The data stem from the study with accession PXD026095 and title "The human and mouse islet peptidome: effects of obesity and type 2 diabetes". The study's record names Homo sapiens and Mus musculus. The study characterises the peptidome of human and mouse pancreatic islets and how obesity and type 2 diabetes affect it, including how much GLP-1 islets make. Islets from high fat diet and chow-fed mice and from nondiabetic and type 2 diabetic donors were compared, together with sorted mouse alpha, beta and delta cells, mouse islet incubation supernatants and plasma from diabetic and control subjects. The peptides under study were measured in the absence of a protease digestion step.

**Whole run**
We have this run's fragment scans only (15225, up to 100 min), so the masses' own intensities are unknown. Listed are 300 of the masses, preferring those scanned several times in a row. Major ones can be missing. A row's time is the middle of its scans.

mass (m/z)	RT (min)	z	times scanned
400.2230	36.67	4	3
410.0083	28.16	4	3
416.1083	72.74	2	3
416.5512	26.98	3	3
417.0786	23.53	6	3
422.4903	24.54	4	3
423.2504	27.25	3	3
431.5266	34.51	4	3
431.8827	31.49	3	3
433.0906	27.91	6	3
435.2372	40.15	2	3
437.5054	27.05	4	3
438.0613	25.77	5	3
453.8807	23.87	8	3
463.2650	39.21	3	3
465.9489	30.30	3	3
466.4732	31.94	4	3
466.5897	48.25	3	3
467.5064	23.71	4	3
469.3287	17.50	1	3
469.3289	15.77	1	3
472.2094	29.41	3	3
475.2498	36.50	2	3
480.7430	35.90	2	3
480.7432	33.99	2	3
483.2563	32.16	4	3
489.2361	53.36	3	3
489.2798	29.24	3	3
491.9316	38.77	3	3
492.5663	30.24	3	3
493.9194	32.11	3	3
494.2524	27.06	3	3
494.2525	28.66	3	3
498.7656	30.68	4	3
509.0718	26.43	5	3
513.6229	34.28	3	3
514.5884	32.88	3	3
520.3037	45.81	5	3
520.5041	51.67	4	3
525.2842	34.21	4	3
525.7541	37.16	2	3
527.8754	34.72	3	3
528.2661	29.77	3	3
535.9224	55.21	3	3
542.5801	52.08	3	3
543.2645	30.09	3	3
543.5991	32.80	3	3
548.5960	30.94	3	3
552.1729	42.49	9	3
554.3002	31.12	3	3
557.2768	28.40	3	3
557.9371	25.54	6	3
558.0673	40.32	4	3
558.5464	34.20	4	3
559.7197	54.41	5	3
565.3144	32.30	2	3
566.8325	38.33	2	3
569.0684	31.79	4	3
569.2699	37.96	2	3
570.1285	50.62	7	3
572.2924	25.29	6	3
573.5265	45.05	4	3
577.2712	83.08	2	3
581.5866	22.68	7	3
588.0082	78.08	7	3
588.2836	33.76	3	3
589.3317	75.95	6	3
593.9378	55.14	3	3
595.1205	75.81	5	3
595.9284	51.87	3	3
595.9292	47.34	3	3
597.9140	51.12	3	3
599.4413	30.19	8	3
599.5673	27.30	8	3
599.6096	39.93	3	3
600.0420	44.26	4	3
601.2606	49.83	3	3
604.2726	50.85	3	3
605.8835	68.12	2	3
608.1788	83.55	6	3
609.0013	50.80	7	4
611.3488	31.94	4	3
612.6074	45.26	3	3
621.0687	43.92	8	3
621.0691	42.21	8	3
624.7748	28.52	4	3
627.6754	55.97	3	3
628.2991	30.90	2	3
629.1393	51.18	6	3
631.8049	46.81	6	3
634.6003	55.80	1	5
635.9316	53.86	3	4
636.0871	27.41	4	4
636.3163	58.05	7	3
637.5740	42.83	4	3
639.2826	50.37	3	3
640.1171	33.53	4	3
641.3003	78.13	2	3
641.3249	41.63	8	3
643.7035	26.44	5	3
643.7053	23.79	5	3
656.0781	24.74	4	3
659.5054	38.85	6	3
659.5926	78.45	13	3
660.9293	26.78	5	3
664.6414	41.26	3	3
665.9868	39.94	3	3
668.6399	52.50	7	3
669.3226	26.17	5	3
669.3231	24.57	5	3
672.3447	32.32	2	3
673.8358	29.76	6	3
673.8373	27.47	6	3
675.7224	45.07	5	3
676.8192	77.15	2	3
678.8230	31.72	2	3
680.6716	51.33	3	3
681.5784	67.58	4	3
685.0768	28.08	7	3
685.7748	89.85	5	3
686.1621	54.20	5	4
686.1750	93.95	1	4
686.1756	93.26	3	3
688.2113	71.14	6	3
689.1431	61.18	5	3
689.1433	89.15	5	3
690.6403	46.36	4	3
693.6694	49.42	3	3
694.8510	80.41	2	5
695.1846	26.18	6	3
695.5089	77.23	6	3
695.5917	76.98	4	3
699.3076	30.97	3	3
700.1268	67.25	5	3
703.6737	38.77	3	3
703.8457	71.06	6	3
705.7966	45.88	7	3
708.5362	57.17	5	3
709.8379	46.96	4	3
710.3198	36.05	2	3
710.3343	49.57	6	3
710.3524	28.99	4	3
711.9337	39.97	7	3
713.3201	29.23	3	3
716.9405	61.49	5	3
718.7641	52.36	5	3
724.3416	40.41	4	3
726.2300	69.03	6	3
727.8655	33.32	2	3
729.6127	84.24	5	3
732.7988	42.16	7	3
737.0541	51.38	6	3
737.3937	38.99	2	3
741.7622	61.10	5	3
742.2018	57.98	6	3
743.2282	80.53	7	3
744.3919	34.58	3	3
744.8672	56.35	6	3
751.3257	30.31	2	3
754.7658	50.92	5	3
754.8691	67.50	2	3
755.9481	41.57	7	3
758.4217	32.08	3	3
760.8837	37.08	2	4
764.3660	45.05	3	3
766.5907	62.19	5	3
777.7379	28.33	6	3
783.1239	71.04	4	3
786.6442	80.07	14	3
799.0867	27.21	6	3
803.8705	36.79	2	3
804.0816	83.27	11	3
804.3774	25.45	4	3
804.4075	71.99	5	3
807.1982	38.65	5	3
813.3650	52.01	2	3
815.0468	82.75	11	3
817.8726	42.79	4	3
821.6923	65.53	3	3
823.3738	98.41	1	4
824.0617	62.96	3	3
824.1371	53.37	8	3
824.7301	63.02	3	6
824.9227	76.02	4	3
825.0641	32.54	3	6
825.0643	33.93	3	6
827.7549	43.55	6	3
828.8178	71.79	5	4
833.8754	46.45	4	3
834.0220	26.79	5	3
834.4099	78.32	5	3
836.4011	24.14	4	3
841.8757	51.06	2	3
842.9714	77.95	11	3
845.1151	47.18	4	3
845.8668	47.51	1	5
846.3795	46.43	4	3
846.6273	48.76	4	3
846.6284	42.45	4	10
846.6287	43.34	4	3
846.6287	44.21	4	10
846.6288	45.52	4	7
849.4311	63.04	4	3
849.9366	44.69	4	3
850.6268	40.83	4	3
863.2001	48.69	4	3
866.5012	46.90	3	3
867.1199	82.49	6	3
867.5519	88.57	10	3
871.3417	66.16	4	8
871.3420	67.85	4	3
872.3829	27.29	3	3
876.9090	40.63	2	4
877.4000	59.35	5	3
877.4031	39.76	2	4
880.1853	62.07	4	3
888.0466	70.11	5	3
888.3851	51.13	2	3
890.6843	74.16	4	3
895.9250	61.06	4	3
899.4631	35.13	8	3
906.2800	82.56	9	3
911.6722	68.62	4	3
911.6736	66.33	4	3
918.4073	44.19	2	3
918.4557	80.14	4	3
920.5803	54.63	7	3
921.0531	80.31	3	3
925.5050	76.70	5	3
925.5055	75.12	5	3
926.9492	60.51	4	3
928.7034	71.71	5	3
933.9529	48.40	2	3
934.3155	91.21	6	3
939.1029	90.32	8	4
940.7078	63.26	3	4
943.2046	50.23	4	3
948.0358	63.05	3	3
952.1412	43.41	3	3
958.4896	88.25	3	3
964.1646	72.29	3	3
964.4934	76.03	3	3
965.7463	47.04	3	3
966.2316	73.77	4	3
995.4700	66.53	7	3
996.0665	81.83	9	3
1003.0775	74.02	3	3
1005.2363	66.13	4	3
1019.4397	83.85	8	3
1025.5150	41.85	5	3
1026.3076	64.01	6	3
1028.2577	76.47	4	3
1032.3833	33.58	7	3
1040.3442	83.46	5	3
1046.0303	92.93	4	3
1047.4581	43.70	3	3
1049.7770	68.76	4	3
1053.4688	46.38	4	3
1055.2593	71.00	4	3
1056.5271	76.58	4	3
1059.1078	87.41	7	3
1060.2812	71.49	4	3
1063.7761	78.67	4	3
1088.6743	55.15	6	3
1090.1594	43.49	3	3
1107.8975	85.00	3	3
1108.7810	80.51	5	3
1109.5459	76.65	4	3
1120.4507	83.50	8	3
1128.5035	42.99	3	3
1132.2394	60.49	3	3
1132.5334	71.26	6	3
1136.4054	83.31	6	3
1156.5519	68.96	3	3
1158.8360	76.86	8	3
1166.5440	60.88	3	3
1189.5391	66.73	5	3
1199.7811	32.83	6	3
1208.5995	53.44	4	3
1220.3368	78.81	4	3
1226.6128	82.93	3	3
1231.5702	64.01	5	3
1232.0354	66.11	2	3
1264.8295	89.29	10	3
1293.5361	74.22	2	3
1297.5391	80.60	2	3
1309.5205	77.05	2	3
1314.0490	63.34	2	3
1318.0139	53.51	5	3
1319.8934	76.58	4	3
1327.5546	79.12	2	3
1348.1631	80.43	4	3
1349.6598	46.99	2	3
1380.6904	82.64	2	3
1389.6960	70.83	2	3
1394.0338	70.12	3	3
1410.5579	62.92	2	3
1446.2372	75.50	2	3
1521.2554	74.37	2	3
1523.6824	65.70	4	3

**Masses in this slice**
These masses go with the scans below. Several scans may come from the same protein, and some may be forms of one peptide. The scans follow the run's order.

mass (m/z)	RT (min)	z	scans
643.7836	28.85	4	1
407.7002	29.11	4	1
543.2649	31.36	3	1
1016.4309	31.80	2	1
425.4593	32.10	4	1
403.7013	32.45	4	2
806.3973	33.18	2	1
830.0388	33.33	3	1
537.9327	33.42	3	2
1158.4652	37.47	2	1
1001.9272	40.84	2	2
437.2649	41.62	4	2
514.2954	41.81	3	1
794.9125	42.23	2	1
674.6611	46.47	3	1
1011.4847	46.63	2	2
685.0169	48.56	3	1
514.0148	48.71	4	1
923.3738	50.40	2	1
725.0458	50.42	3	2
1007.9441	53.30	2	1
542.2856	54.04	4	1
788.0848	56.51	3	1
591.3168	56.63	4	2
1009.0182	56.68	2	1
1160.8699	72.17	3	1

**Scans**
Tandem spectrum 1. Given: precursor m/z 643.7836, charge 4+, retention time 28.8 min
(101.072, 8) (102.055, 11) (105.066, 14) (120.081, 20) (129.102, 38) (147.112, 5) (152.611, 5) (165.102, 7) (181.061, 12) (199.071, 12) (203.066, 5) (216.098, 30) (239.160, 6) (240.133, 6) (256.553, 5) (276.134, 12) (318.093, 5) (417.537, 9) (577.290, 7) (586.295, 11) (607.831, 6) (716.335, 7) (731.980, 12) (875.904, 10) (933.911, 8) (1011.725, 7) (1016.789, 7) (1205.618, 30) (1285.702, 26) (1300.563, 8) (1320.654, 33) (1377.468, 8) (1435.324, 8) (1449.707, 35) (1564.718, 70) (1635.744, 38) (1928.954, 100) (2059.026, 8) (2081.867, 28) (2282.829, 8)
Annotation:
147.112: y1
1205.618: y11
1320.654: y12
1449.707: y13
1564.718: y14
1635.744: y15
875.904: y16++
2081.867: y19
216.098: b2
129.102: y1-H2O
716.335: y13-H2O++
199.071: b2-NH3
203.066: int. SD
276.134: int. QF
318.093: int. SDD
101.072: immonium Q
102.055: immonium E
120.081: immonium F
Possible peptides:
  SQFQESDDADEDYGRDSGPPTKK, probable, 90%
Protein: Nuclear ubiquitous casein and cyclin-dependent kinase substrate 1 (NUCKS1, Q9H1E3, Homo sapiens)

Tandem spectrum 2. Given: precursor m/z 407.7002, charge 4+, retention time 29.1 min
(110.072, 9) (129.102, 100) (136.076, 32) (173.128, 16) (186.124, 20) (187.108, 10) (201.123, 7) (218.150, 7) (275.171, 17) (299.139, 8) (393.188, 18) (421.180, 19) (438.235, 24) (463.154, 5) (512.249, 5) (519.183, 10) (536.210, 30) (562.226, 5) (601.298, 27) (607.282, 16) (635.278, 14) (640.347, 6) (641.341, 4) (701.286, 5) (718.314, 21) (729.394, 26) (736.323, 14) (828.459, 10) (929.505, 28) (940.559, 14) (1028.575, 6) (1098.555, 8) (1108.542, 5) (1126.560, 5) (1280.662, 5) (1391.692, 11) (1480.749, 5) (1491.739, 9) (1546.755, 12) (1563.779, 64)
Annotation:
218.150: y2
275.171: y3
438.235: y4
601.298: y5
729.394: y6
828.459: y7
929.505: y8
1028.575: y9
1280.662: y11
1480.749: y13
201.123: y2-NH3
1391.692: y12-H2O
421.180: b4-CH4SO
536.210: b5-CH4SO
635.278: b6-CH4SO
736.323: b7-CH4SO
512.249: int. KYYG
110.072: immonium H
136.076: immonium Y
Possible peptides:
  M(+15.99)AEHDVTVKYYGKA, probable, 95%
Protein: Xaa-Arg dipeptidase (PM20D2, Q8IYS1, Homo sapiens)

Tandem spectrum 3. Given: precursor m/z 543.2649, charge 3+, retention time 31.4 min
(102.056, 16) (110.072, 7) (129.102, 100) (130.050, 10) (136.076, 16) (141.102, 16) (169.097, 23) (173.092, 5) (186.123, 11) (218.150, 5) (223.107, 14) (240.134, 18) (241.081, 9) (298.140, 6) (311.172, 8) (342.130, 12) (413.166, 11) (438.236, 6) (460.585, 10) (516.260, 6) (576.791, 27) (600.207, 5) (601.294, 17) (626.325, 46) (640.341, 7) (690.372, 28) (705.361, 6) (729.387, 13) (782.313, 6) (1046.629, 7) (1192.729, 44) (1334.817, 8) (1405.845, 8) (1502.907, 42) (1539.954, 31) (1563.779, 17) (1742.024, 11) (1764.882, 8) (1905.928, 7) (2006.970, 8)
Same neutral mass as scan 2, at another charge, but 2 min later. Recurring here: scan 2's y2, y4, y5 and y6.
Annotation:
218.150: y2
438.236: y4
601.294: y5
729.387: y6
705.361: y12++
600.207: b5
782.313: b7-H2O
102.056: immonium E
110.072: immonium H
136.076: immonium Y
Possible peptides:
  M(+15.99)AEHDVTVKYYGKA, probable, 90%
Protein: Xaa-Arg dipeptidase (PM20D2, Q8IYS1, Homo sapiens)

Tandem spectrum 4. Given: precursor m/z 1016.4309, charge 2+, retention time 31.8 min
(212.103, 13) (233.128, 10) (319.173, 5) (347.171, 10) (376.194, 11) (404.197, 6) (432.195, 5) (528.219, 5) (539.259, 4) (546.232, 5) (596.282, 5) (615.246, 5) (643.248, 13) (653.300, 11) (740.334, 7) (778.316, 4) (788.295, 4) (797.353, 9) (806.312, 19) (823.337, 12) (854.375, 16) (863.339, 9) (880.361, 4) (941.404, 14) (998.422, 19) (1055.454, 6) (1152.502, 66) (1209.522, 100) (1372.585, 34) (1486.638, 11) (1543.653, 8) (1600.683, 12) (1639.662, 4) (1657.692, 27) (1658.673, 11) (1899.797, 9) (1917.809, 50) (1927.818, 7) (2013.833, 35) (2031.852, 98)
Annotation:
319.173: y3
376.194: y4
539.259: y5
596.282: y6
653.300: y7
740.334: y8
797.353: y9
854.375: y10
941.404: y11
998.422: y12
1055.454: y13
1152.502: y14
1209.522: y15
1372.585: y16
1486.638: y17
1543.653: y18
1600.683: y19
1657.692: y20
1917.809: y22
212.103: b3
432.195: b5
546.232: b7
823.337: b9
880.361: b10
1899.797: y22-H2O
643.248: b8-NH3
806.312: b9-NH3
863.339: b10-NH3
1639.662: b20-NH3
2031.852: precursor
Possible peptides:
  GGPYGGGNYGPGGSGGSGGYGGRS, confident, 99%
Protein: Heterogeneous nuclear ribonucleoproteins A2/B1 (HNRNPA2B1, P22626, Homo sapiens)

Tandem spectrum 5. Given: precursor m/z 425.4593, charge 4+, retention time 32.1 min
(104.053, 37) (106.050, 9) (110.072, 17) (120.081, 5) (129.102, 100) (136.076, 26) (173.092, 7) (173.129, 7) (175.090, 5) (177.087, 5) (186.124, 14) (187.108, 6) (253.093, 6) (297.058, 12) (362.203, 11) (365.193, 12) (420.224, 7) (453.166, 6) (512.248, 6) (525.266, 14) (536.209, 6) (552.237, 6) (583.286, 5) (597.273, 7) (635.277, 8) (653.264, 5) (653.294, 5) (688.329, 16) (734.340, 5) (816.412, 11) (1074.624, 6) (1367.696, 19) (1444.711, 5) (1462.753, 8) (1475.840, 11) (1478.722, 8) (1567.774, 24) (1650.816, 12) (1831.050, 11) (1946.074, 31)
Annotation:
106.050: y1
177.087: y2
362.203: y4
525.266: y5
688.329: y6
1367.696: y12
1567.774: y14
173.092: y4-NH3++
1478.722: y13-H2O
175.090: a2
186.124: int. GK
253.093: int. HD
420.224: int. YGKA
512.248: int. KYYG
104.053: immonium M
110.072: immonium H
136.076: immonium Y
Possible peptides:
  MAEHDVTVKYYGKAS, confident, 99%
Protein: Xaa-Arg dipeptidase (PM20D2, Q8IYS1, Homo sapiens)

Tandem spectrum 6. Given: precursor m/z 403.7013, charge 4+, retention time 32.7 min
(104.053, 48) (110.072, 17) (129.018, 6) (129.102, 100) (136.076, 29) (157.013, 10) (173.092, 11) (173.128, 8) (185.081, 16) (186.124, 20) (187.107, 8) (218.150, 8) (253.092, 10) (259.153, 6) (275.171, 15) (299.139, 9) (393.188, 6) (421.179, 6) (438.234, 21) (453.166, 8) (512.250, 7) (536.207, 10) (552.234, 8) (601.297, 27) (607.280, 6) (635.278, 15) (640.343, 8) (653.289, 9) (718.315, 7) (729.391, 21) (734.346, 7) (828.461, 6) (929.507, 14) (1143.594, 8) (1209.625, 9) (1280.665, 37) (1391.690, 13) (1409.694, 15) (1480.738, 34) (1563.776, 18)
Against scan 2, the neutral mass is about 16.00 Da lighter. Shared peaks include that scan's y3, y4, y5, y6, y7, y8, y11 and y13.
Annotation:
218.150: y2
275.171: y3
438.234: y4
601.297: y5
729.391: y6
828.461: y7
929.507: y8
1143.594: y10
1280.665: y11
1409.694: y12
1480.738: y13
1391.690: y12-H2O
186.124: int. GK
253.092: int. HD
512.250: int. KYYG
104.053: immonium M
110.072: immonium H
136.076: immonium Y
Possible peptides:
  MAEHDVTVKYYGKA, confident, 99%
Protein: Xaa-Arg dipeptidase (PM20D2, Q8IYS1, Homo sapiens)

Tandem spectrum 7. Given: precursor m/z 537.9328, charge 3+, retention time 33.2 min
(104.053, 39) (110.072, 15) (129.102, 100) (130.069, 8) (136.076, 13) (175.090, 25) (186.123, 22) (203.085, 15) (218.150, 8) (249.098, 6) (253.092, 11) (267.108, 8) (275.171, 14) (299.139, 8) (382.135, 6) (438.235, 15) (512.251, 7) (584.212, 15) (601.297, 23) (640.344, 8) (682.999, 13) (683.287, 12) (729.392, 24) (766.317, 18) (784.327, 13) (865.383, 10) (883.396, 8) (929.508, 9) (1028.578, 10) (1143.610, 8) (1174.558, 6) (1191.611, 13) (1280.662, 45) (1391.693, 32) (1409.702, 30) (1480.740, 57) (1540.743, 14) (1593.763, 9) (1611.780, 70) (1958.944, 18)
The same neutral mass as scan 6, at another charge and at about the same time. Recurring here: scan 6's y4, y5, y6, y8, y10, y11, y12 and y13.
Annotation:
218.150: y2
275.171: y3
438.235: y4
601.297: y5
729.392: y6
929.508: y8
1028.578: y9
1143.610: y10
1280.662: y11
1409.702: y12
1480.740: y13
203.085: b2
584.212: b5
683.287: b6
784.327: b7
883.396: b8
1174.558: b10
1391.693: y12-H2O
766.317: b7-H2O
865.383: b8-H2O
175.090: a2
1611.780: precursor
186.123: int. GK
249.098: int. EH-H2O
253.092: int. HD
267.108: int. EH
382.135: int. EHD
512.251: int. KYYG
104.053: immonium M
110.072: immonium H
136.076: immonium Y
Possible peptides:
  MAEHDVTVKYYGKA, confident, 99%
Protein: Xaa-Arg dipeptidase (PM20D2, Q8IYS1, Homo sapiens)

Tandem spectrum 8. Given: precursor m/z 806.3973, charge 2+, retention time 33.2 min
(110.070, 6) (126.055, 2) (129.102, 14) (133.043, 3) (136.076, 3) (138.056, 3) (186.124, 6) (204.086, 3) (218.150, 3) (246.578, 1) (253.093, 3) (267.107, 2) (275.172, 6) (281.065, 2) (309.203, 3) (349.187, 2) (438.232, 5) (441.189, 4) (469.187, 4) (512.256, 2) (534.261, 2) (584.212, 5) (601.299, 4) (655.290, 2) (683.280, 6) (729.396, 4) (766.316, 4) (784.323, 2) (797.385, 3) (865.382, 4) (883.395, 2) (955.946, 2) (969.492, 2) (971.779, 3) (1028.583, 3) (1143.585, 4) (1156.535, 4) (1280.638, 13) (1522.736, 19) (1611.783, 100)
Same neutral mass as scan 7, at another charge and at about the same time. The peaks in common include that scan's b8, y2, y3, y4, y5, y6, y9 and y10.
Annotation:
218.150: y2
275.172: y3
438.232: y4
601.299: y5
729.396: y6
1028.583: y9
1143.585: y10
469.187: b4
584.212: b5
683.280: b6
784.323: b7
883.395: b8
1522.736: b13
766.316: b7-H2O
865.382: b8-H2O
1156.535: b10-H2O
441.189: a4
655.290: a6
797.385: precursor-H2O++
1611.783: precursor
349.187: int. YGK
110.070: immonium H
136.076: immonium Y
Possible peptides:
  MAEHDVTVKYYGKA, confident, 99%
Protein: Xaa-Arg dipeptidase (PM20D2, Q8IYS1, Homo sapiens)

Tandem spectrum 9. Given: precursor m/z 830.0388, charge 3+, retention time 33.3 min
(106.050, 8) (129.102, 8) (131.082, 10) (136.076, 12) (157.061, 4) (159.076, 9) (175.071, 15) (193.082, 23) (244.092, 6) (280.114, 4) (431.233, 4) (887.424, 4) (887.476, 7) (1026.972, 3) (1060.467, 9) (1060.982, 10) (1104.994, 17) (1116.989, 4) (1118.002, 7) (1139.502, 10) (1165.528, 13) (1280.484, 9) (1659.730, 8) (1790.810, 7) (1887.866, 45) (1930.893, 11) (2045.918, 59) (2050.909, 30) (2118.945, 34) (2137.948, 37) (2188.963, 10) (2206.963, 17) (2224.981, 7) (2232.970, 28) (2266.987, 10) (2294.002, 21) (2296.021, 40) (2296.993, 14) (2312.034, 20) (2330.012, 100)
Annotation:
106.050: y1
193.082: y2
280.114: y3
1280.484: y12
2232.970: y21
1116.989: y21++
2330.012: y22
1165.528: y22++
159.076: b2
431.233: b9++
1930.893: b19
2045.918: b20
1104.994: b21++
2296.021: b22
175.071: y2-H2O
2312.034: y22-H2O
1139.502: b22-H2O++
131.082: a2
136.076: immonium Y
Possible peptides:
  SAPPTRGPPPSYGGSSRYDDYSSS, probable, 90%
Protein: RNA-binding motif protein, X chromosome (RBMX, P38159, Homo sapiens) (or a close relative)

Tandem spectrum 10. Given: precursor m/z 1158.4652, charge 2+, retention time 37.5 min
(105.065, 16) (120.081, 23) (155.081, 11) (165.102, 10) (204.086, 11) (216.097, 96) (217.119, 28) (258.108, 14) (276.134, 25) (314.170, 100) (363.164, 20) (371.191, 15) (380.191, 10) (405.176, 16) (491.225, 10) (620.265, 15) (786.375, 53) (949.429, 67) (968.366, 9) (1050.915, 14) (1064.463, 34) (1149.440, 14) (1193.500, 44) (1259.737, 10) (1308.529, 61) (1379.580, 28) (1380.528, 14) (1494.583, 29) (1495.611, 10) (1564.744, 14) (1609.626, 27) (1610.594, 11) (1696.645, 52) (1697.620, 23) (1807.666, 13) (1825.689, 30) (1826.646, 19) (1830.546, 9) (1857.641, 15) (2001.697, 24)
Relative to scan 1, the neutral mass is about 256.19 Da lighter. Shared peaks include scan 1's b2. Moved by the same mass: scan 1's y11 to 949.429 (y9 here), y12 to 1064.463 (y10 here), y13 to 1193.500 (y11 here), y14 to 1308.529 (y12 here), y15 to 1379.580 (y13 here).
Annotation:
217.119: y2
314.170: y3
371.191: y4
786.375: y8
949.429: y9
1064.463: y10
1193.500: y11
1308.529: y12
1379.580: y13
1494.583: y14
1609.626: y15
1696.645: y16
1825.689: y17
1050.915: y19++
216.097: b2
363.164: b3
491.225: b4
620.265: b5
1807.666: y17-H2O
968.366: y18-H2O++
1149.440: precursor-H2O++
155.081: int. GP
258.108: int. QE
276.134: int. QF
405.176: int. FQE
120.081: immonium F
Possible peptides:
  SQFQESDDADEDYGRDSGPPT, confident, 99%
Protein: Nuclear ubiquitous casein and cyclin-dependent kinase substrate 1 (NUCKS1, Q9H1E3, Homo sapiens)

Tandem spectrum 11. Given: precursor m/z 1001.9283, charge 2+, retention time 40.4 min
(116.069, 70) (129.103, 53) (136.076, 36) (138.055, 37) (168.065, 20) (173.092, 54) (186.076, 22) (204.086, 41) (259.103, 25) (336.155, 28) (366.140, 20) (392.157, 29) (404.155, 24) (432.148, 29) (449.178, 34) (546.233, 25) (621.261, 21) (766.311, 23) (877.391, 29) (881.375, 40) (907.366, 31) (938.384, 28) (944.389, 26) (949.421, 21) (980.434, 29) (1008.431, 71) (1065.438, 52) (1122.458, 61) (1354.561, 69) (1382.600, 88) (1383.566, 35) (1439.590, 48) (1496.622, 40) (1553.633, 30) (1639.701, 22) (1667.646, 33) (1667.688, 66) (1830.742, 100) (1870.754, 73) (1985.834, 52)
Annotation:
116.069: y1
173.092: y2
336.155: y3
621.261: y7
881.375: y9
938.384: y10
259.103: b3
877.391: b9
1008.431: b10
1065.438: b11
1122.458: b12
1382.600: b14
1439.590: b15
1496.622: b16
1553.633: b17
1667.688: b18
1830.742: b19
944.389: b20++
949.421: y20-H2O++
907.366: b19-NH3++
1870.754: b20-NH3
980.434: a10
1639.701: a18
392.157: int. GGNY
136.076: immonium Y
Possible peptides:
  SGNFGGSRNMGGPYGGGNYGP, confident, 99%
Protein: Heterogeneous nuclear ribonucleoproteins A2/B1 (HNRNPA2B1, P22626, Homo sapiens)

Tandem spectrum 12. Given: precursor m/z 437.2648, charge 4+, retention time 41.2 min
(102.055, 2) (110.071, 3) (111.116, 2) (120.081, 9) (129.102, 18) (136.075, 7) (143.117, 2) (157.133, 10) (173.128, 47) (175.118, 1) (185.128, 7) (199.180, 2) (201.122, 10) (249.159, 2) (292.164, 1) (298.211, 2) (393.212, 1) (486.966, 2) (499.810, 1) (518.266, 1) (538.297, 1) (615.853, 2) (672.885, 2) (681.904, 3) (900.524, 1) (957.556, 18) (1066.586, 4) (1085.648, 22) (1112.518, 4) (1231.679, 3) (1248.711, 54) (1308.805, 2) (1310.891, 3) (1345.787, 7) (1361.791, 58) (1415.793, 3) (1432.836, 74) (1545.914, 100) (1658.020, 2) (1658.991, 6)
Annotation:
900.524: y7
957.556: y8
1085.648: y9
1248.711: y10
1361.791: y11
1432.836: y12
1545.914: y13
1658.991: y14
201.122: b2
1231.679: y10-NH3
615.853: y10-H2O++
672.885: y11-NH3++
1415.793: y12-NH3
173.128: a2
157.133: int. LA-CO
185.128: int. LA
292.164: int. YK
298.211: int. LLA
102.055: immonium E
136.075: immonium Y
Possible peptides:
  SLLALYKGKKERPRS, confident, 99%
Protein: Small ribosomal subunit protein uS12 (RPS23, P62266, Homo sapiens)

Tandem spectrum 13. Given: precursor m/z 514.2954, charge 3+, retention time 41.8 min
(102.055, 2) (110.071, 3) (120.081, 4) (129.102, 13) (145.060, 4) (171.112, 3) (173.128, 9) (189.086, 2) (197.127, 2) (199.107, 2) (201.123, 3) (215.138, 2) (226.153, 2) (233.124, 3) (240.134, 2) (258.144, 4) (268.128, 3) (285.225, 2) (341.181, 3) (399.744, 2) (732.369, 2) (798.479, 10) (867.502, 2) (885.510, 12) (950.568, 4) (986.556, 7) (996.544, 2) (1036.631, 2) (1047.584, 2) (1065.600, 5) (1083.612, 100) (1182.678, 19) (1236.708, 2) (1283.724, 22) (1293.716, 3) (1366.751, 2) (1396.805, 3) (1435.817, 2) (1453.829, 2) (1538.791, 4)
Annotation:
798.479: y7
399.744: y7++
885.510: y8
986.556: y9
1083.612: y10
1182.678: y11
1283.724: y12
1396.805: y13
1453.829: y14
145.060: b2
258.144: b3
867.502: y8-H2O
1065.600: y10-H2O
1435.817: y14-H2O
240.134: b3-H2O
341.181: b4-H2O
171.112: int. GL
173.128: int. TV-CO
189.086: int. TS
197.127: int. VP
199.107: int. PT
201.123: int. TV
215.138: int. LT
226.153: int. PK
Possible peptides:
  SGLTVPTSPKGRLLD, confident, 99%
Protein: Programmed cell death protein 4 (PDCD4, Q53EL6, Homo sapiens)

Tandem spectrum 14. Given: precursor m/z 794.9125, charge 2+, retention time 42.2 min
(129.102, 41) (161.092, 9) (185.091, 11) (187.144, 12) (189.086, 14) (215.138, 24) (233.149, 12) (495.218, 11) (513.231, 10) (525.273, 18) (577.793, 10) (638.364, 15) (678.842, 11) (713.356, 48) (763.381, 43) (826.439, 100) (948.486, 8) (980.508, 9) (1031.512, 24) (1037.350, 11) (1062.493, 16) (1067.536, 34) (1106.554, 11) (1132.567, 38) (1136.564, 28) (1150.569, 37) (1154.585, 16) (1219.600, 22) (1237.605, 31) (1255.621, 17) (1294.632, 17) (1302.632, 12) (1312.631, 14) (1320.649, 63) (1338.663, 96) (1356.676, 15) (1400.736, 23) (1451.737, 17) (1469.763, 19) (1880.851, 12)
Annotation:
233.149: y2
763.381: y8
1400.736: y14
189.086: b2
713.356: b7
826.439: b8
980.508: b10
1067.536: b11
1154.585: b12
577.793: b12++
1255.621: b13
1356.676: b14
678.842: b14++
1469.763: b15
215.138: y2-H2O
525.273: b11-H2O++
1136.564: b12-H2O
1237.605: b13-H2O
1338.663: b14-H2O
1451.737: b15-H2O
161.092: a2
185.091: int. SP
638.364: int. PGRVDL
Possible peptides:
  TSPGRVDLPGSSTTLT, confident, 99%
Protein: Sorbin and SH3 domain-containing protein 2 (SORBS2, O94875, Homo sapiens)

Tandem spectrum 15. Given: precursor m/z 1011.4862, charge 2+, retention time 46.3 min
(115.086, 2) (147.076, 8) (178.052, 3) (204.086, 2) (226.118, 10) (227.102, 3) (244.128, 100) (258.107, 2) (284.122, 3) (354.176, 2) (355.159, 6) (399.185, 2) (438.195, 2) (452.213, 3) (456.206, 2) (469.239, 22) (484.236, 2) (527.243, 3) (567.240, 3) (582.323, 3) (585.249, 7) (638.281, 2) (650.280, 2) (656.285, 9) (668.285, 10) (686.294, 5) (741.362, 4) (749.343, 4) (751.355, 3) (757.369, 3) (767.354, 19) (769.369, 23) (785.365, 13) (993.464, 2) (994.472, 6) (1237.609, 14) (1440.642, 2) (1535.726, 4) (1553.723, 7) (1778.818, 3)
Annotation:
147.076: y1
244.128: y2
469.239: y4
582.323: y5
1237.609: y11
284.122: b3
355.159: b4
456.206: b5
585.249: b6
686.294: b7
785.365: b8
1440.642: b14
1553.723: b15
1778.818: b17
226.118: y2-H2O
227.102: y2-NH3
354.176: y3-H2O
452.213: y4-NH3
438.195: b5-H2O
567.240: b6-H2O
668.285: b7-H2O
767.354: b8-H2O
1535.726: b15-H2O
757.369: a8
258.107: int. EQ
399.185: int. PATE
527.243: int. PATEQ
656.285: int. PATEQE
Possible peptides:
  PGEATETVPATEQELPQPQ, confident, 99%
Protein: Nascent polypeptide-associated complex subunit alpha (NACA, Q13765, Homo sapiens)

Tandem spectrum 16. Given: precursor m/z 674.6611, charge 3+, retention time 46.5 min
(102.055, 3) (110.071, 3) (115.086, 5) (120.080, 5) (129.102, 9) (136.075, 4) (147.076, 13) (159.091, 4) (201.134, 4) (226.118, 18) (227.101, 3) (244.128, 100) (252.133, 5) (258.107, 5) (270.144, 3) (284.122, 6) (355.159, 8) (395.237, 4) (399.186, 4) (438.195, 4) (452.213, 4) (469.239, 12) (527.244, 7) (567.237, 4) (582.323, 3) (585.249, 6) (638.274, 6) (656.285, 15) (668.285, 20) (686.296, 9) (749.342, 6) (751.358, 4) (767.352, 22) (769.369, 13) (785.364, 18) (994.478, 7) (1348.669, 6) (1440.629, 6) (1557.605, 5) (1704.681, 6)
Same neutral mass as scan 15, in a different charge state and at about the same time. The peaks in common include that scan's b4, b6, b7, b8, y1, y2, y4 and y5.
Annotation:
147.076: y1
244.128: y2
469.239: y4
582.323: y5
284.122: b3
355.159: b4
585.249: b6
686.296: b7
785.364: b8
226.118: y2-H2O
227.101: y2-NH3
452.213: y4-NH3
438.195: b5-H2O
567.237: b6-H2O
668.285: b7-H2O
767.352: b8-H2O
252.133: int. PAT-H2O
258.107: int. EQ
270.144: int. PAT
399.186: int. PATE
527.244: int. PATEQ
656.285: int. PATEQE
102.055: immonium E
Possible peptides:
  PGEATETVPATEQELPQPQ, confident, 99%
Protein: Nascent polypeptide-associated complex subunit alpha (NACA, Q13765, Homo sapiens)

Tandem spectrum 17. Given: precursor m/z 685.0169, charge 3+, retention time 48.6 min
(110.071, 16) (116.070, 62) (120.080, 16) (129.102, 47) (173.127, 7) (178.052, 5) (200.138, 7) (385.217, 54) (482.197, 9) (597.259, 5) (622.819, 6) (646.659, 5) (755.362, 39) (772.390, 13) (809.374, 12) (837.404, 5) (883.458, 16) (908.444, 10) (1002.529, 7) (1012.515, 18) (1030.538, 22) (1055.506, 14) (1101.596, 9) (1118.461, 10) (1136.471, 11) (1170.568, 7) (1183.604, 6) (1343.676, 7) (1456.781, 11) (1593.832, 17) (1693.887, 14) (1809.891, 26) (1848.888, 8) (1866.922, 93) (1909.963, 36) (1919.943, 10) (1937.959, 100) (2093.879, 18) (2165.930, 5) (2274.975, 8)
Annotation:
116.070: y1
597.259: y6
1170.568: y11
385.217: b3
755.362: b7
883.458: b8
1030.538: b9
622.819: b11++
1343.676: b12
1456.781: b13
1593.832: b14
1809.891: b16
1866.922: b17
1937.959: b18
1012.515: b9-H2O
1848.888: b17-H2O
1919.943: b18-H2O
1002.529: a9
1909.963: a18
200.138: int. AK
110.071: immonium H
120.080: immonium F
Possible peptides:
  RLDPSDAKFVDVIHTDGAP, confident, 99%
Protein: Pancreatic triacylglycerol lipase (PNLIP, P16233, Homo sapiens)

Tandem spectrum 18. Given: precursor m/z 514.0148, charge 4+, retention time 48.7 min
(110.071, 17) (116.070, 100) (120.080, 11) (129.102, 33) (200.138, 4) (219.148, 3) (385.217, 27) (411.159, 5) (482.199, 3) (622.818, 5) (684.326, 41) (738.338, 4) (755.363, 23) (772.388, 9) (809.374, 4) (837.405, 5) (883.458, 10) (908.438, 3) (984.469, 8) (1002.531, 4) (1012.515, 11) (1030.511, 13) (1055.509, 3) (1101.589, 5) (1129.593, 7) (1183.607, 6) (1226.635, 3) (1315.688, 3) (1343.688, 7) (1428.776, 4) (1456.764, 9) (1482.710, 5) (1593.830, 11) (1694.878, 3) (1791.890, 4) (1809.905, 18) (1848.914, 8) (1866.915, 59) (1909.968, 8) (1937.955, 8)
Same neutral mass as scan 17, in a different charge state and at about the same time. The peaks in common include scan 17's b11++, b12, b13, b14, b16, b17, b18 and y1.
Annotation:
116.070: y1
385.217: b3
684.326: b6
755.363: b7
883.458: b8
1129.593: b10
622.818: b11++
1343.688: b12
1456.764: b13
1593.830: b14
1694.878: b15
1809.905: b16
1866.915: b17
1937.955: b18
738.338: b7-NH3
1012.515: b9-H2O
1791.890: b16-H2O
1848.914: b17-H2O
1315.688: a12
1428.776: a13
1909.968: a18
200.138: int. AK
411.159: int. HTDG
110.071: immonium H
120.080: immonium F
Possible peptides:
  RLDPSDAKFVDVIHTDGAP, confident, 99%
Protein: Pancreatic triacylglycerol lipase (PNLIP, P16233, Homo sapiens)

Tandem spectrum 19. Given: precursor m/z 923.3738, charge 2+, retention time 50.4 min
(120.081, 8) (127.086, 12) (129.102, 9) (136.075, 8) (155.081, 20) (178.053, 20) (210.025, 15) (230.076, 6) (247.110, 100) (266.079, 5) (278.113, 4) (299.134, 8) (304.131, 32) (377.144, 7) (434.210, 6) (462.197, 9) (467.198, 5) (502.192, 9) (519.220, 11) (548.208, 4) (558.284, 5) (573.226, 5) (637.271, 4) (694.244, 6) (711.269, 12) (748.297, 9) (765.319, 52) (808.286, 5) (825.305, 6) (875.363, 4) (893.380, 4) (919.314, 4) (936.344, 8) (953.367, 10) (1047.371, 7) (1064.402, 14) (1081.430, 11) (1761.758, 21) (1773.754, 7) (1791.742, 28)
Annotation:
247.110: y2
304.131: y3
467.198: y4
765.319: y7
893.380: y8
230.076: b2
377.144: b3
548.208: b5
711.269: b6
825.305: b7
953.367: b8
1081.430: b9
748.297: y7-NH3
875.363: y8-H2O
694.244: b6-NH3
808.286: b7-NH3
936.344: b8-NH3
1064.402: b9-NH3
127.086: int. GP-CO
155.081: int. GP
278.113: int. NY
299.134: int. PSN
462.197: int. PSNY
519.220: int. PSNYG
120.081: immonium F
136.075: immonium Y
Possible peptides:
  NDFGNYNQQPSNYGPM, probable, 90%
Protein: Heterogeneous nuclear ribonucleoproteins A2/B1 (HNRNPA2B1, P22626, Homo sapiens)

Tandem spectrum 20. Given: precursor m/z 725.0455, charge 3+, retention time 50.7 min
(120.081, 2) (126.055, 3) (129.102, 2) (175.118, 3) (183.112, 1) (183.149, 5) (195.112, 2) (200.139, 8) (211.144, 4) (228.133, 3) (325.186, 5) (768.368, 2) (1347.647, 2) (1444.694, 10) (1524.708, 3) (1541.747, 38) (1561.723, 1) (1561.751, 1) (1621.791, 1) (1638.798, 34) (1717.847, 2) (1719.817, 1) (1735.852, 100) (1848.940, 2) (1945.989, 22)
Annotation:
175.118: y1
768.368: y6
1347.647: y12
1444.694: y13
1541.747: y14
1638.798: y15
1735.852: y16
1848.940: y17
1945.989: y18
228.133: b2
325.186: b3
1524.708: y14-NH3
1717.847: y16-H2O
200.139: a2
183.149: int. LP-CO
195.112: int. PP
211.144: int. LP
Possible peptides:
  NLPLPPPPPPRGGDLMAYDR, probable, 90%
Protein: Heterogeneous nuclear ribonucleoprotein K (HNRNPK, P61978, Homo sapiens)

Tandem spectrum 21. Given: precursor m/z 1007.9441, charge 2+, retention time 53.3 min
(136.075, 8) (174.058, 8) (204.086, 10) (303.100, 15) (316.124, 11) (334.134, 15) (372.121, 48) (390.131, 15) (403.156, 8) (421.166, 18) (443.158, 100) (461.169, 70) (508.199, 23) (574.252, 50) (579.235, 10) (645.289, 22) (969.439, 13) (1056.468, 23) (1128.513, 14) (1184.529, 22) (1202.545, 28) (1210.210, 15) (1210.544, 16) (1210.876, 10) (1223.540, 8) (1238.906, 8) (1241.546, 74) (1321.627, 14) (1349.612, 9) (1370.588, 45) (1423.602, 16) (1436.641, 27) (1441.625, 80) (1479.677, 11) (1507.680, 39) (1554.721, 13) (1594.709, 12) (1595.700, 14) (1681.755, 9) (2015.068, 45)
Annotation:
334.134: y5
421.166: y6
508.199: y7
579.235: y8
969.439: y11
1056.468: y12
1184.529: y14
1241.546: y15
1370.588: y16
1441.625: y17
1554.721: y18
174.058: b1
303.100: b2
390.131: b3
461.169: b4
574.252: b5
645.289: b6
1202.545: b12
1349.612: b13
1436.641: b14
1507.680: b15
1594.709: b16
1681.755: b17
316.124: y5-H2O
403.156: y6-H2O
1223.540: y15-H2O
372.121: b3-H2O
443.158: b4-H2O
1479.677: a15
1595.700: b16 13C
Possible peptides:
  (+42.01)-MESAIAEGGASRFSASSGGGGS, confident, 99%
Protein: Eukaryotic translation initiation factor 4 gamma 2 (EIF4G2, P78344, Homo sapiens)

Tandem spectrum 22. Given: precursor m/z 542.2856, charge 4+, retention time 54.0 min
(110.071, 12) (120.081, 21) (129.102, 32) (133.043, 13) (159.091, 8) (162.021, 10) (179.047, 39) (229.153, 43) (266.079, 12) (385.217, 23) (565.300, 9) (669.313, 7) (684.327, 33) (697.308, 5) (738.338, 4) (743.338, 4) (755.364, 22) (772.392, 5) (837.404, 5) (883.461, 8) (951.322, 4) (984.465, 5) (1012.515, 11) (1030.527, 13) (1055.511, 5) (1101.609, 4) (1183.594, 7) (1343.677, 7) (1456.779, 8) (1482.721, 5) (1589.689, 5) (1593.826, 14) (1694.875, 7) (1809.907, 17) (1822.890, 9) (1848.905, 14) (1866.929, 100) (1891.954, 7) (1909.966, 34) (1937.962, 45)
Relative to scan 18, the neutral mass is about 113.08 Da heavier. Recurring here: that scan's b8, b12, b13, b14, b15, b16, b17 and b18. Moved by the same mass: that scan's y1 to 229.153 (y2 here).
Annotation:
229.153: y2
385.217: b3
684.327: b6
755.364: b7
883.461: b8
1030.527: b9
565.300: b10++
1343.677: b12
1456.779: b13
1593.826: b14
1694.875: b15
1809.907: b16
1866.929: b17
1937.962: b18
738.338: b7-NH3
1012.515: b9-H2O
1848.905: b17-H2O
1909.966: a18
110.071: immonium H
120.081: immonium F
Possible peptides:
  RLDPSDAKFVDVIHTDGAPI, confident, 99%
Protein: Pancreatic triacylglycerol lipase (PNLIP, P16233, Homo sapiens)

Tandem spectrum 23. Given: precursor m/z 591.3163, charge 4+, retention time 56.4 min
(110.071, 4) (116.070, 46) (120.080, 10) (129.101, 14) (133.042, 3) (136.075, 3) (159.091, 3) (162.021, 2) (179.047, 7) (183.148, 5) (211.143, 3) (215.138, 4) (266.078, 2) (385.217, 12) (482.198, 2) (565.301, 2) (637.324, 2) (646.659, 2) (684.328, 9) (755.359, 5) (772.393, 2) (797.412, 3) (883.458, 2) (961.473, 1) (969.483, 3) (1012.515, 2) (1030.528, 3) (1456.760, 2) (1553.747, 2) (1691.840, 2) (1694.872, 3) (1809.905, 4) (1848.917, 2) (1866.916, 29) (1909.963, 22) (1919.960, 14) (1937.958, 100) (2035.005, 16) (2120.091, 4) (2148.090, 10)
Against scan 22, the neutral mass is about 196.12 Da heavier. Recurring here: scan 22's b8, b9, b10++, b13, b15, b16, b17 and b18.
Annotation:
116.070: y1
215.138: y2
385.217: b3
684.328: b6
755.359: b7
883.458: b8
1030.528: b9
565.301: b10++
1456.760: b13
797.412: b14++
1694.872: b15
1809.905: b16
1866.916: b17
1937.958: b18
969.483: b18++
646.659: b18+++
2035.005: b19
2148.090: b20
1012.515: b9-H2O
1848.917: b17-H2O
1919.960: b18-H2O
1909.963: a18
2120.091: a20
183.148: int. PI-CO
211.143: int. PI
110.071: immonium H
120.080: immonium F
Possible peptides:
  RLDPSDAKFVDVIHTDGAPIVP, confident, 99%
Protein: Pancreatic triacylglycerol lipase (PNLIP, P16233, Homo sapiens)

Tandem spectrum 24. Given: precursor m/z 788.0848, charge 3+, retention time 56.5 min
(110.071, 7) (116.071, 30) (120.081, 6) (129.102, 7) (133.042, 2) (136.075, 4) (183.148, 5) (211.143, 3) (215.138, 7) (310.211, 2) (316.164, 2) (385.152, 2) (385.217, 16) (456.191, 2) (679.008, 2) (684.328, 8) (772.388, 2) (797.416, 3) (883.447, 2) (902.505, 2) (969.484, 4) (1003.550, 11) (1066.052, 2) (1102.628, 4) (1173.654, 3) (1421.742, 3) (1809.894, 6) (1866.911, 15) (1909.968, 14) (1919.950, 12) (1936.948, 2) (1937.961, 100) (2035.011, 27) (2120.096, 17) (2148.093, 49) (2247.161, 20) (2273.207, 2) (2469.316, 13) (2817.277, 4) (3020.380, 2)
Same neutral mass as scan 23, in a different charge state and at about the same time. Shared peaks include scan 23's b16, b17, b18, b18++, b19, b20, y1 and y2.
Annotation:
116.071: y1
215.138: y2
385.217: b3
684.328: b6
797.416: b14++
1809.894: b16
1866.911: b17
1937.961: b18
969.484: b18++
2035.011: b19
2148.093: b20
2247.161: b21
310.211: y3-H2O
1919.950: b18-H2O
1909.968: a18
2120.096: a20
183.148: int. PI-CO
211.143: int. PI
110.071: immonium H
120.081: immonium F
Possible peptides:
  RLDPSDAKFVDVIHTDGAPIVP, probable, 90%
Protein: Pancreatic triacylglycerol lipase (PNLIP, P16233, Homo sapiens)

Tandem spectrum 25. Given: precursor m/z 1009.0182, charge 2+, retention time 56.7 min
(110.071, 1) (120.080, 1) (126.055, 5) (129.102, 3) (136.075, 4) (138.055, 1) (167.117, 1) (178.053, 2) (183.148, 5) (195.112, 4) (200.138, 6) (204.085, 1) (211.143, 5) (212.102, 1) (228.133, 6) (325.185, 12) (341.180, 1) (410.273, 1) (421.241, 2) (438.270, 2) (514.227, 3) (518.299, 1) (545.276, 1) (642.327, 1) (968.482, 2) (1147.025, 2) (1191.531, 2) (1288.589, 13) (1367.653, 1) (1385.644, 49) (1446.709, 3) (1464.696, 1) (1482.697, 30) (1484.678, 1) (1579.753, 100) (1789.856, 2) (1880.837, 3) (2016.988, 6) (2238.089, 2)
Against scan 20, this peptide measures about 156.09 Da lighter. Recurring here: that scan's b2 and b3. Shifted by that mass: that scan's y12 to 1191.531 (y11 here), y13 to 1288.589 (y12 here), y14 to 1385.644 (y13 here), y15 to 1482.697 (y14 here), y16 to 1579.753 (y15 here).
Annotation:
1191.531: y11
1288.589: y12
1385.644: y13
1482.697: y14
1579.753: y15
228.133: b2
325.185: b3
438.270: b4
1464.696: y14-H2O
421.241: b4-NH3
518.299: b5-NH3
200.138: a2
410.273: a4
167.117: int. PP-CO
183.148: int. LP-CO
195.112: int. PP
211.143: int. LP
136.075: immonium Y
Possible peptides:
  NLPLPPPPPPRGGDLMAYD, probable, 90%
Protein: Heterogeneous nuclear ribonucleoprotein K (HNRNPK, P61978, Homo sapiens)

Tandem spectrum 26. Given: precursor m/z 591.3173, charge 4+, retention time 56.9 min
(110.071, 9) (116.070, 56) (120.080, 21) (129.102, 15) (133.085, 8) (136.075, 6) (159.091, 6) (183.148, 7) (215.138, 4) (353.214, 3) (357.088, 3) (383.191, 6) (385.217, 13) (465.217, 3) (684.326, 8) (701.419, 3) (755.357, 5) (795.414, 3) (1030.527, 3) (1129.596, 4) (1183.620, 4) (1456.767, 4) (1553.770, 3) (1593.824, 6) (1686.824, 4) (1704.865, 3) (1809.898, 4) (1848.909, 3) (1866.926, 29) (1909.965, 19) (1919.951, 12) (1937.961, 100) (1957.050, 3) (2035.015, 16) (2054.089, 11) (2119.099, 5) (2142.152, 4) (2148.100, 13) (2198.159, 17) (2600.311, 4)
The same precursor as scan 23. The peaks in common include that scan's b13, b16, b17, b18, b19, b20, y1 and y2.
Annotation:
116.070: y1
215.138: y2
385.217: b3
684.326: b6
1030.527: b9
1129.596: b10
1456.767: b13
1593.824: b14
1809.898: b16
1866.926: b17
1937.961: b18
2035.015: b19
2148.100: b20
1848.909: b17-H2O
1919.951: b18-H2O
1909.965: a18
110.071: immonium H
120.080: immonium F
Possible peptides:
  RLDPSDAKFVDVIHTDGAPIVP, confident, 99%
Protein: Pancreatic triacylglycerol lipase (PNLIP, P16233, Homo sapiens)

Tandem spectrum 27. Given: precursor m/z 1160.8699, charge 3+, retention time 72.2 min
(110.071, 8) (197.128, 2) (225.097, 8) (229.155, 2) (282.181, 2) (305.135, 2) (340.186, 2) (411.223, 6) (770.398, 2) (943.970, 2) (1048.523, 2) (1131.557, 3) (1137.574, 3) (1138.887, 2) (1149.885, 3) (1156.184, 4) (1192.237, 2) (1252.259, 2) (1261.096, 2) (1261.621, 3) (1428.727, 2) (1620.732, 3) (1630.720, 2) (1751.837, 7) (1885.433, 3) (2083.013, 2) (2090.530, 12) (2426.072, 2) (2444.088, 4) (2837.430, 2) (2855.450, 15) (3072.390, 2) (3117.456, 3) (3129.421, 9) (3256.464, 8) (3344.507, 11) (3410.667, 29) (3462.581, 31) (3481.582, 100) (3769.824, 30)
Annotation: nothing assigned
Possible peptides: no confident match

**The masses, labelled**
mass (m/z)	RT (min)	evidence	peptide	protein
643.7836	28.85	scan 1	SQFQESDDADEDYGRDSGPPTKK	NUCKS1
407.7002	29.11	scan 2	M(+15.99)AEHDVTVKYYGKA	PM20D2
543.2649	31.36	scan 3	M(+15.99)AEHDVTVKYYGKA	PM20D2
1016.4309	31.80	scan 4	GGPYGGGNYGPGGSGGSGGYGGRS	HNRNPA2B1
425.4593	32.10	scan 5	MAEHDVTVKYYGKAS	PM20D2
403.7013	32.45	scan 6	MAEHDVTVKYYGKA	PM20D2
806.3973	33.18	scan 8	MAEHDVTVKYYGKA	PM20D2
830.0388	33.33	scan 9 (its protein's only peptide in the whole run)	SAPPTRGPPPSYGGSSRYDDYSSS	RBMX (or a close relative) (rests on one peptide)
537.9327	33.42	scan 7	MAEHDVTVKYYGKA	PM20D2
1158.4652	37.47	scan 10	SQFQESDDADEDYGRDSGPPT	NUCKS1
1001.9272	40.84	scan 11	SGNFGGSRNMGGPYGGGNYGP	HNRNPA2B1
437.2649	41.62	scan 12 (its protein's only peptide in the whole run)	SLLALYKGKKERPRS	RPS23 (rests on one peptide)
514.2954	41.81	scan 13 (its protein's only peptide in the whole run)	SGLTVPTSPKGRLLD	PDCD4 (rests on one peptide)
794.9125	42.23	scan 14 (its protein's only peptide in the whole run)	TSPGRVDLPGSSTTLT	SORBS2 (rests on one peptide)
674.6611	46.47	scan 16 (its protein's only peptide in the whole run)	PGEATETVPATEQELPQPQ	NACA (rests on one peptide)
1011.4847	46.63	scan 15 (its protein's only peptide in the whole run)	PGEATETVPATEQELPQPQ	NACA (rests on one peptide)
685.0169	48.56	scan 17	RLDPSDAKFVDVIHTDGAP	PNLIP
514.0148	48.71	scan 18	RLDPSDAKFVDVIHTDGAP	PNLIP
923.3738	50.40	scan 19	NDFGNYNQQPSNYGPM	HNRNPA2B1
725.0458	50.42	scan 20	NLPLPPPPPPRGGDLMAYDR	HNRNPK
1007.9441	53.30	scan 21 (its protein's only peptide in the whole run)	(+42.01)-MESAIAEGGASRFSASSGGGGS	EIF4G2 (rests on one peptide)
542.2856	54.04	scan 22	RLDPSDAKFVDVIHTDGAPI	PNLIP
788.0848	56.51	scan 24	RLDPSDAKFVDVIHTDGAPIVP	PNLIP
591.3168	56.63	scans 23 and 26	RLDPSDAKFVDVIHTDGAPIVP	PNLIP
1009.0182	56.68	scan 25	NLPLPPPPPPRGGDLMAYD	HNRNPK
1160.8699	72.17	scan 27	no label	-

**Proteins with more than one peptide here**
- Scans 1 and 10: 2 peptides of Nuclear ubiquitous casein and cyclin-dependent kinase substrate 1 (NUCKS1, Q9H1E3, Homo sapiens). These scans cover residues 14-36 of its 243 residues.
- Scans 2, 3, 5, 6, 7 and 8: 2 peptides of Xaa-Arg dipeptidase (PM20D2, Q8IYS1, Homo sapiens). These scans cover residues 201-215 of its 436 residues.
- Scans 4, 11 and 19: 3 peptides of Heterogeneous nuclear ribonucleoproteins A2/B1 (HNRNPA2B1, P22626, Homo sapiens). These scans cover residues 301-316 and 318-351 of its 353 residues.
- Scans 17, 18, 22, 23, 24 and 26: 3 peptides of Pancreatic triacylglycerol lipase (PNLIP, P16233, Homo sapiens). These scans cover residues 207-228 of its 465 residues.
- Scans 20 and 25: 2 peptides of Heterogeneous nuclear ribonucleoprotein K (HNRNPK, P61978, Homo sapiens). These scans cover residues 306-325 of its 463 residues.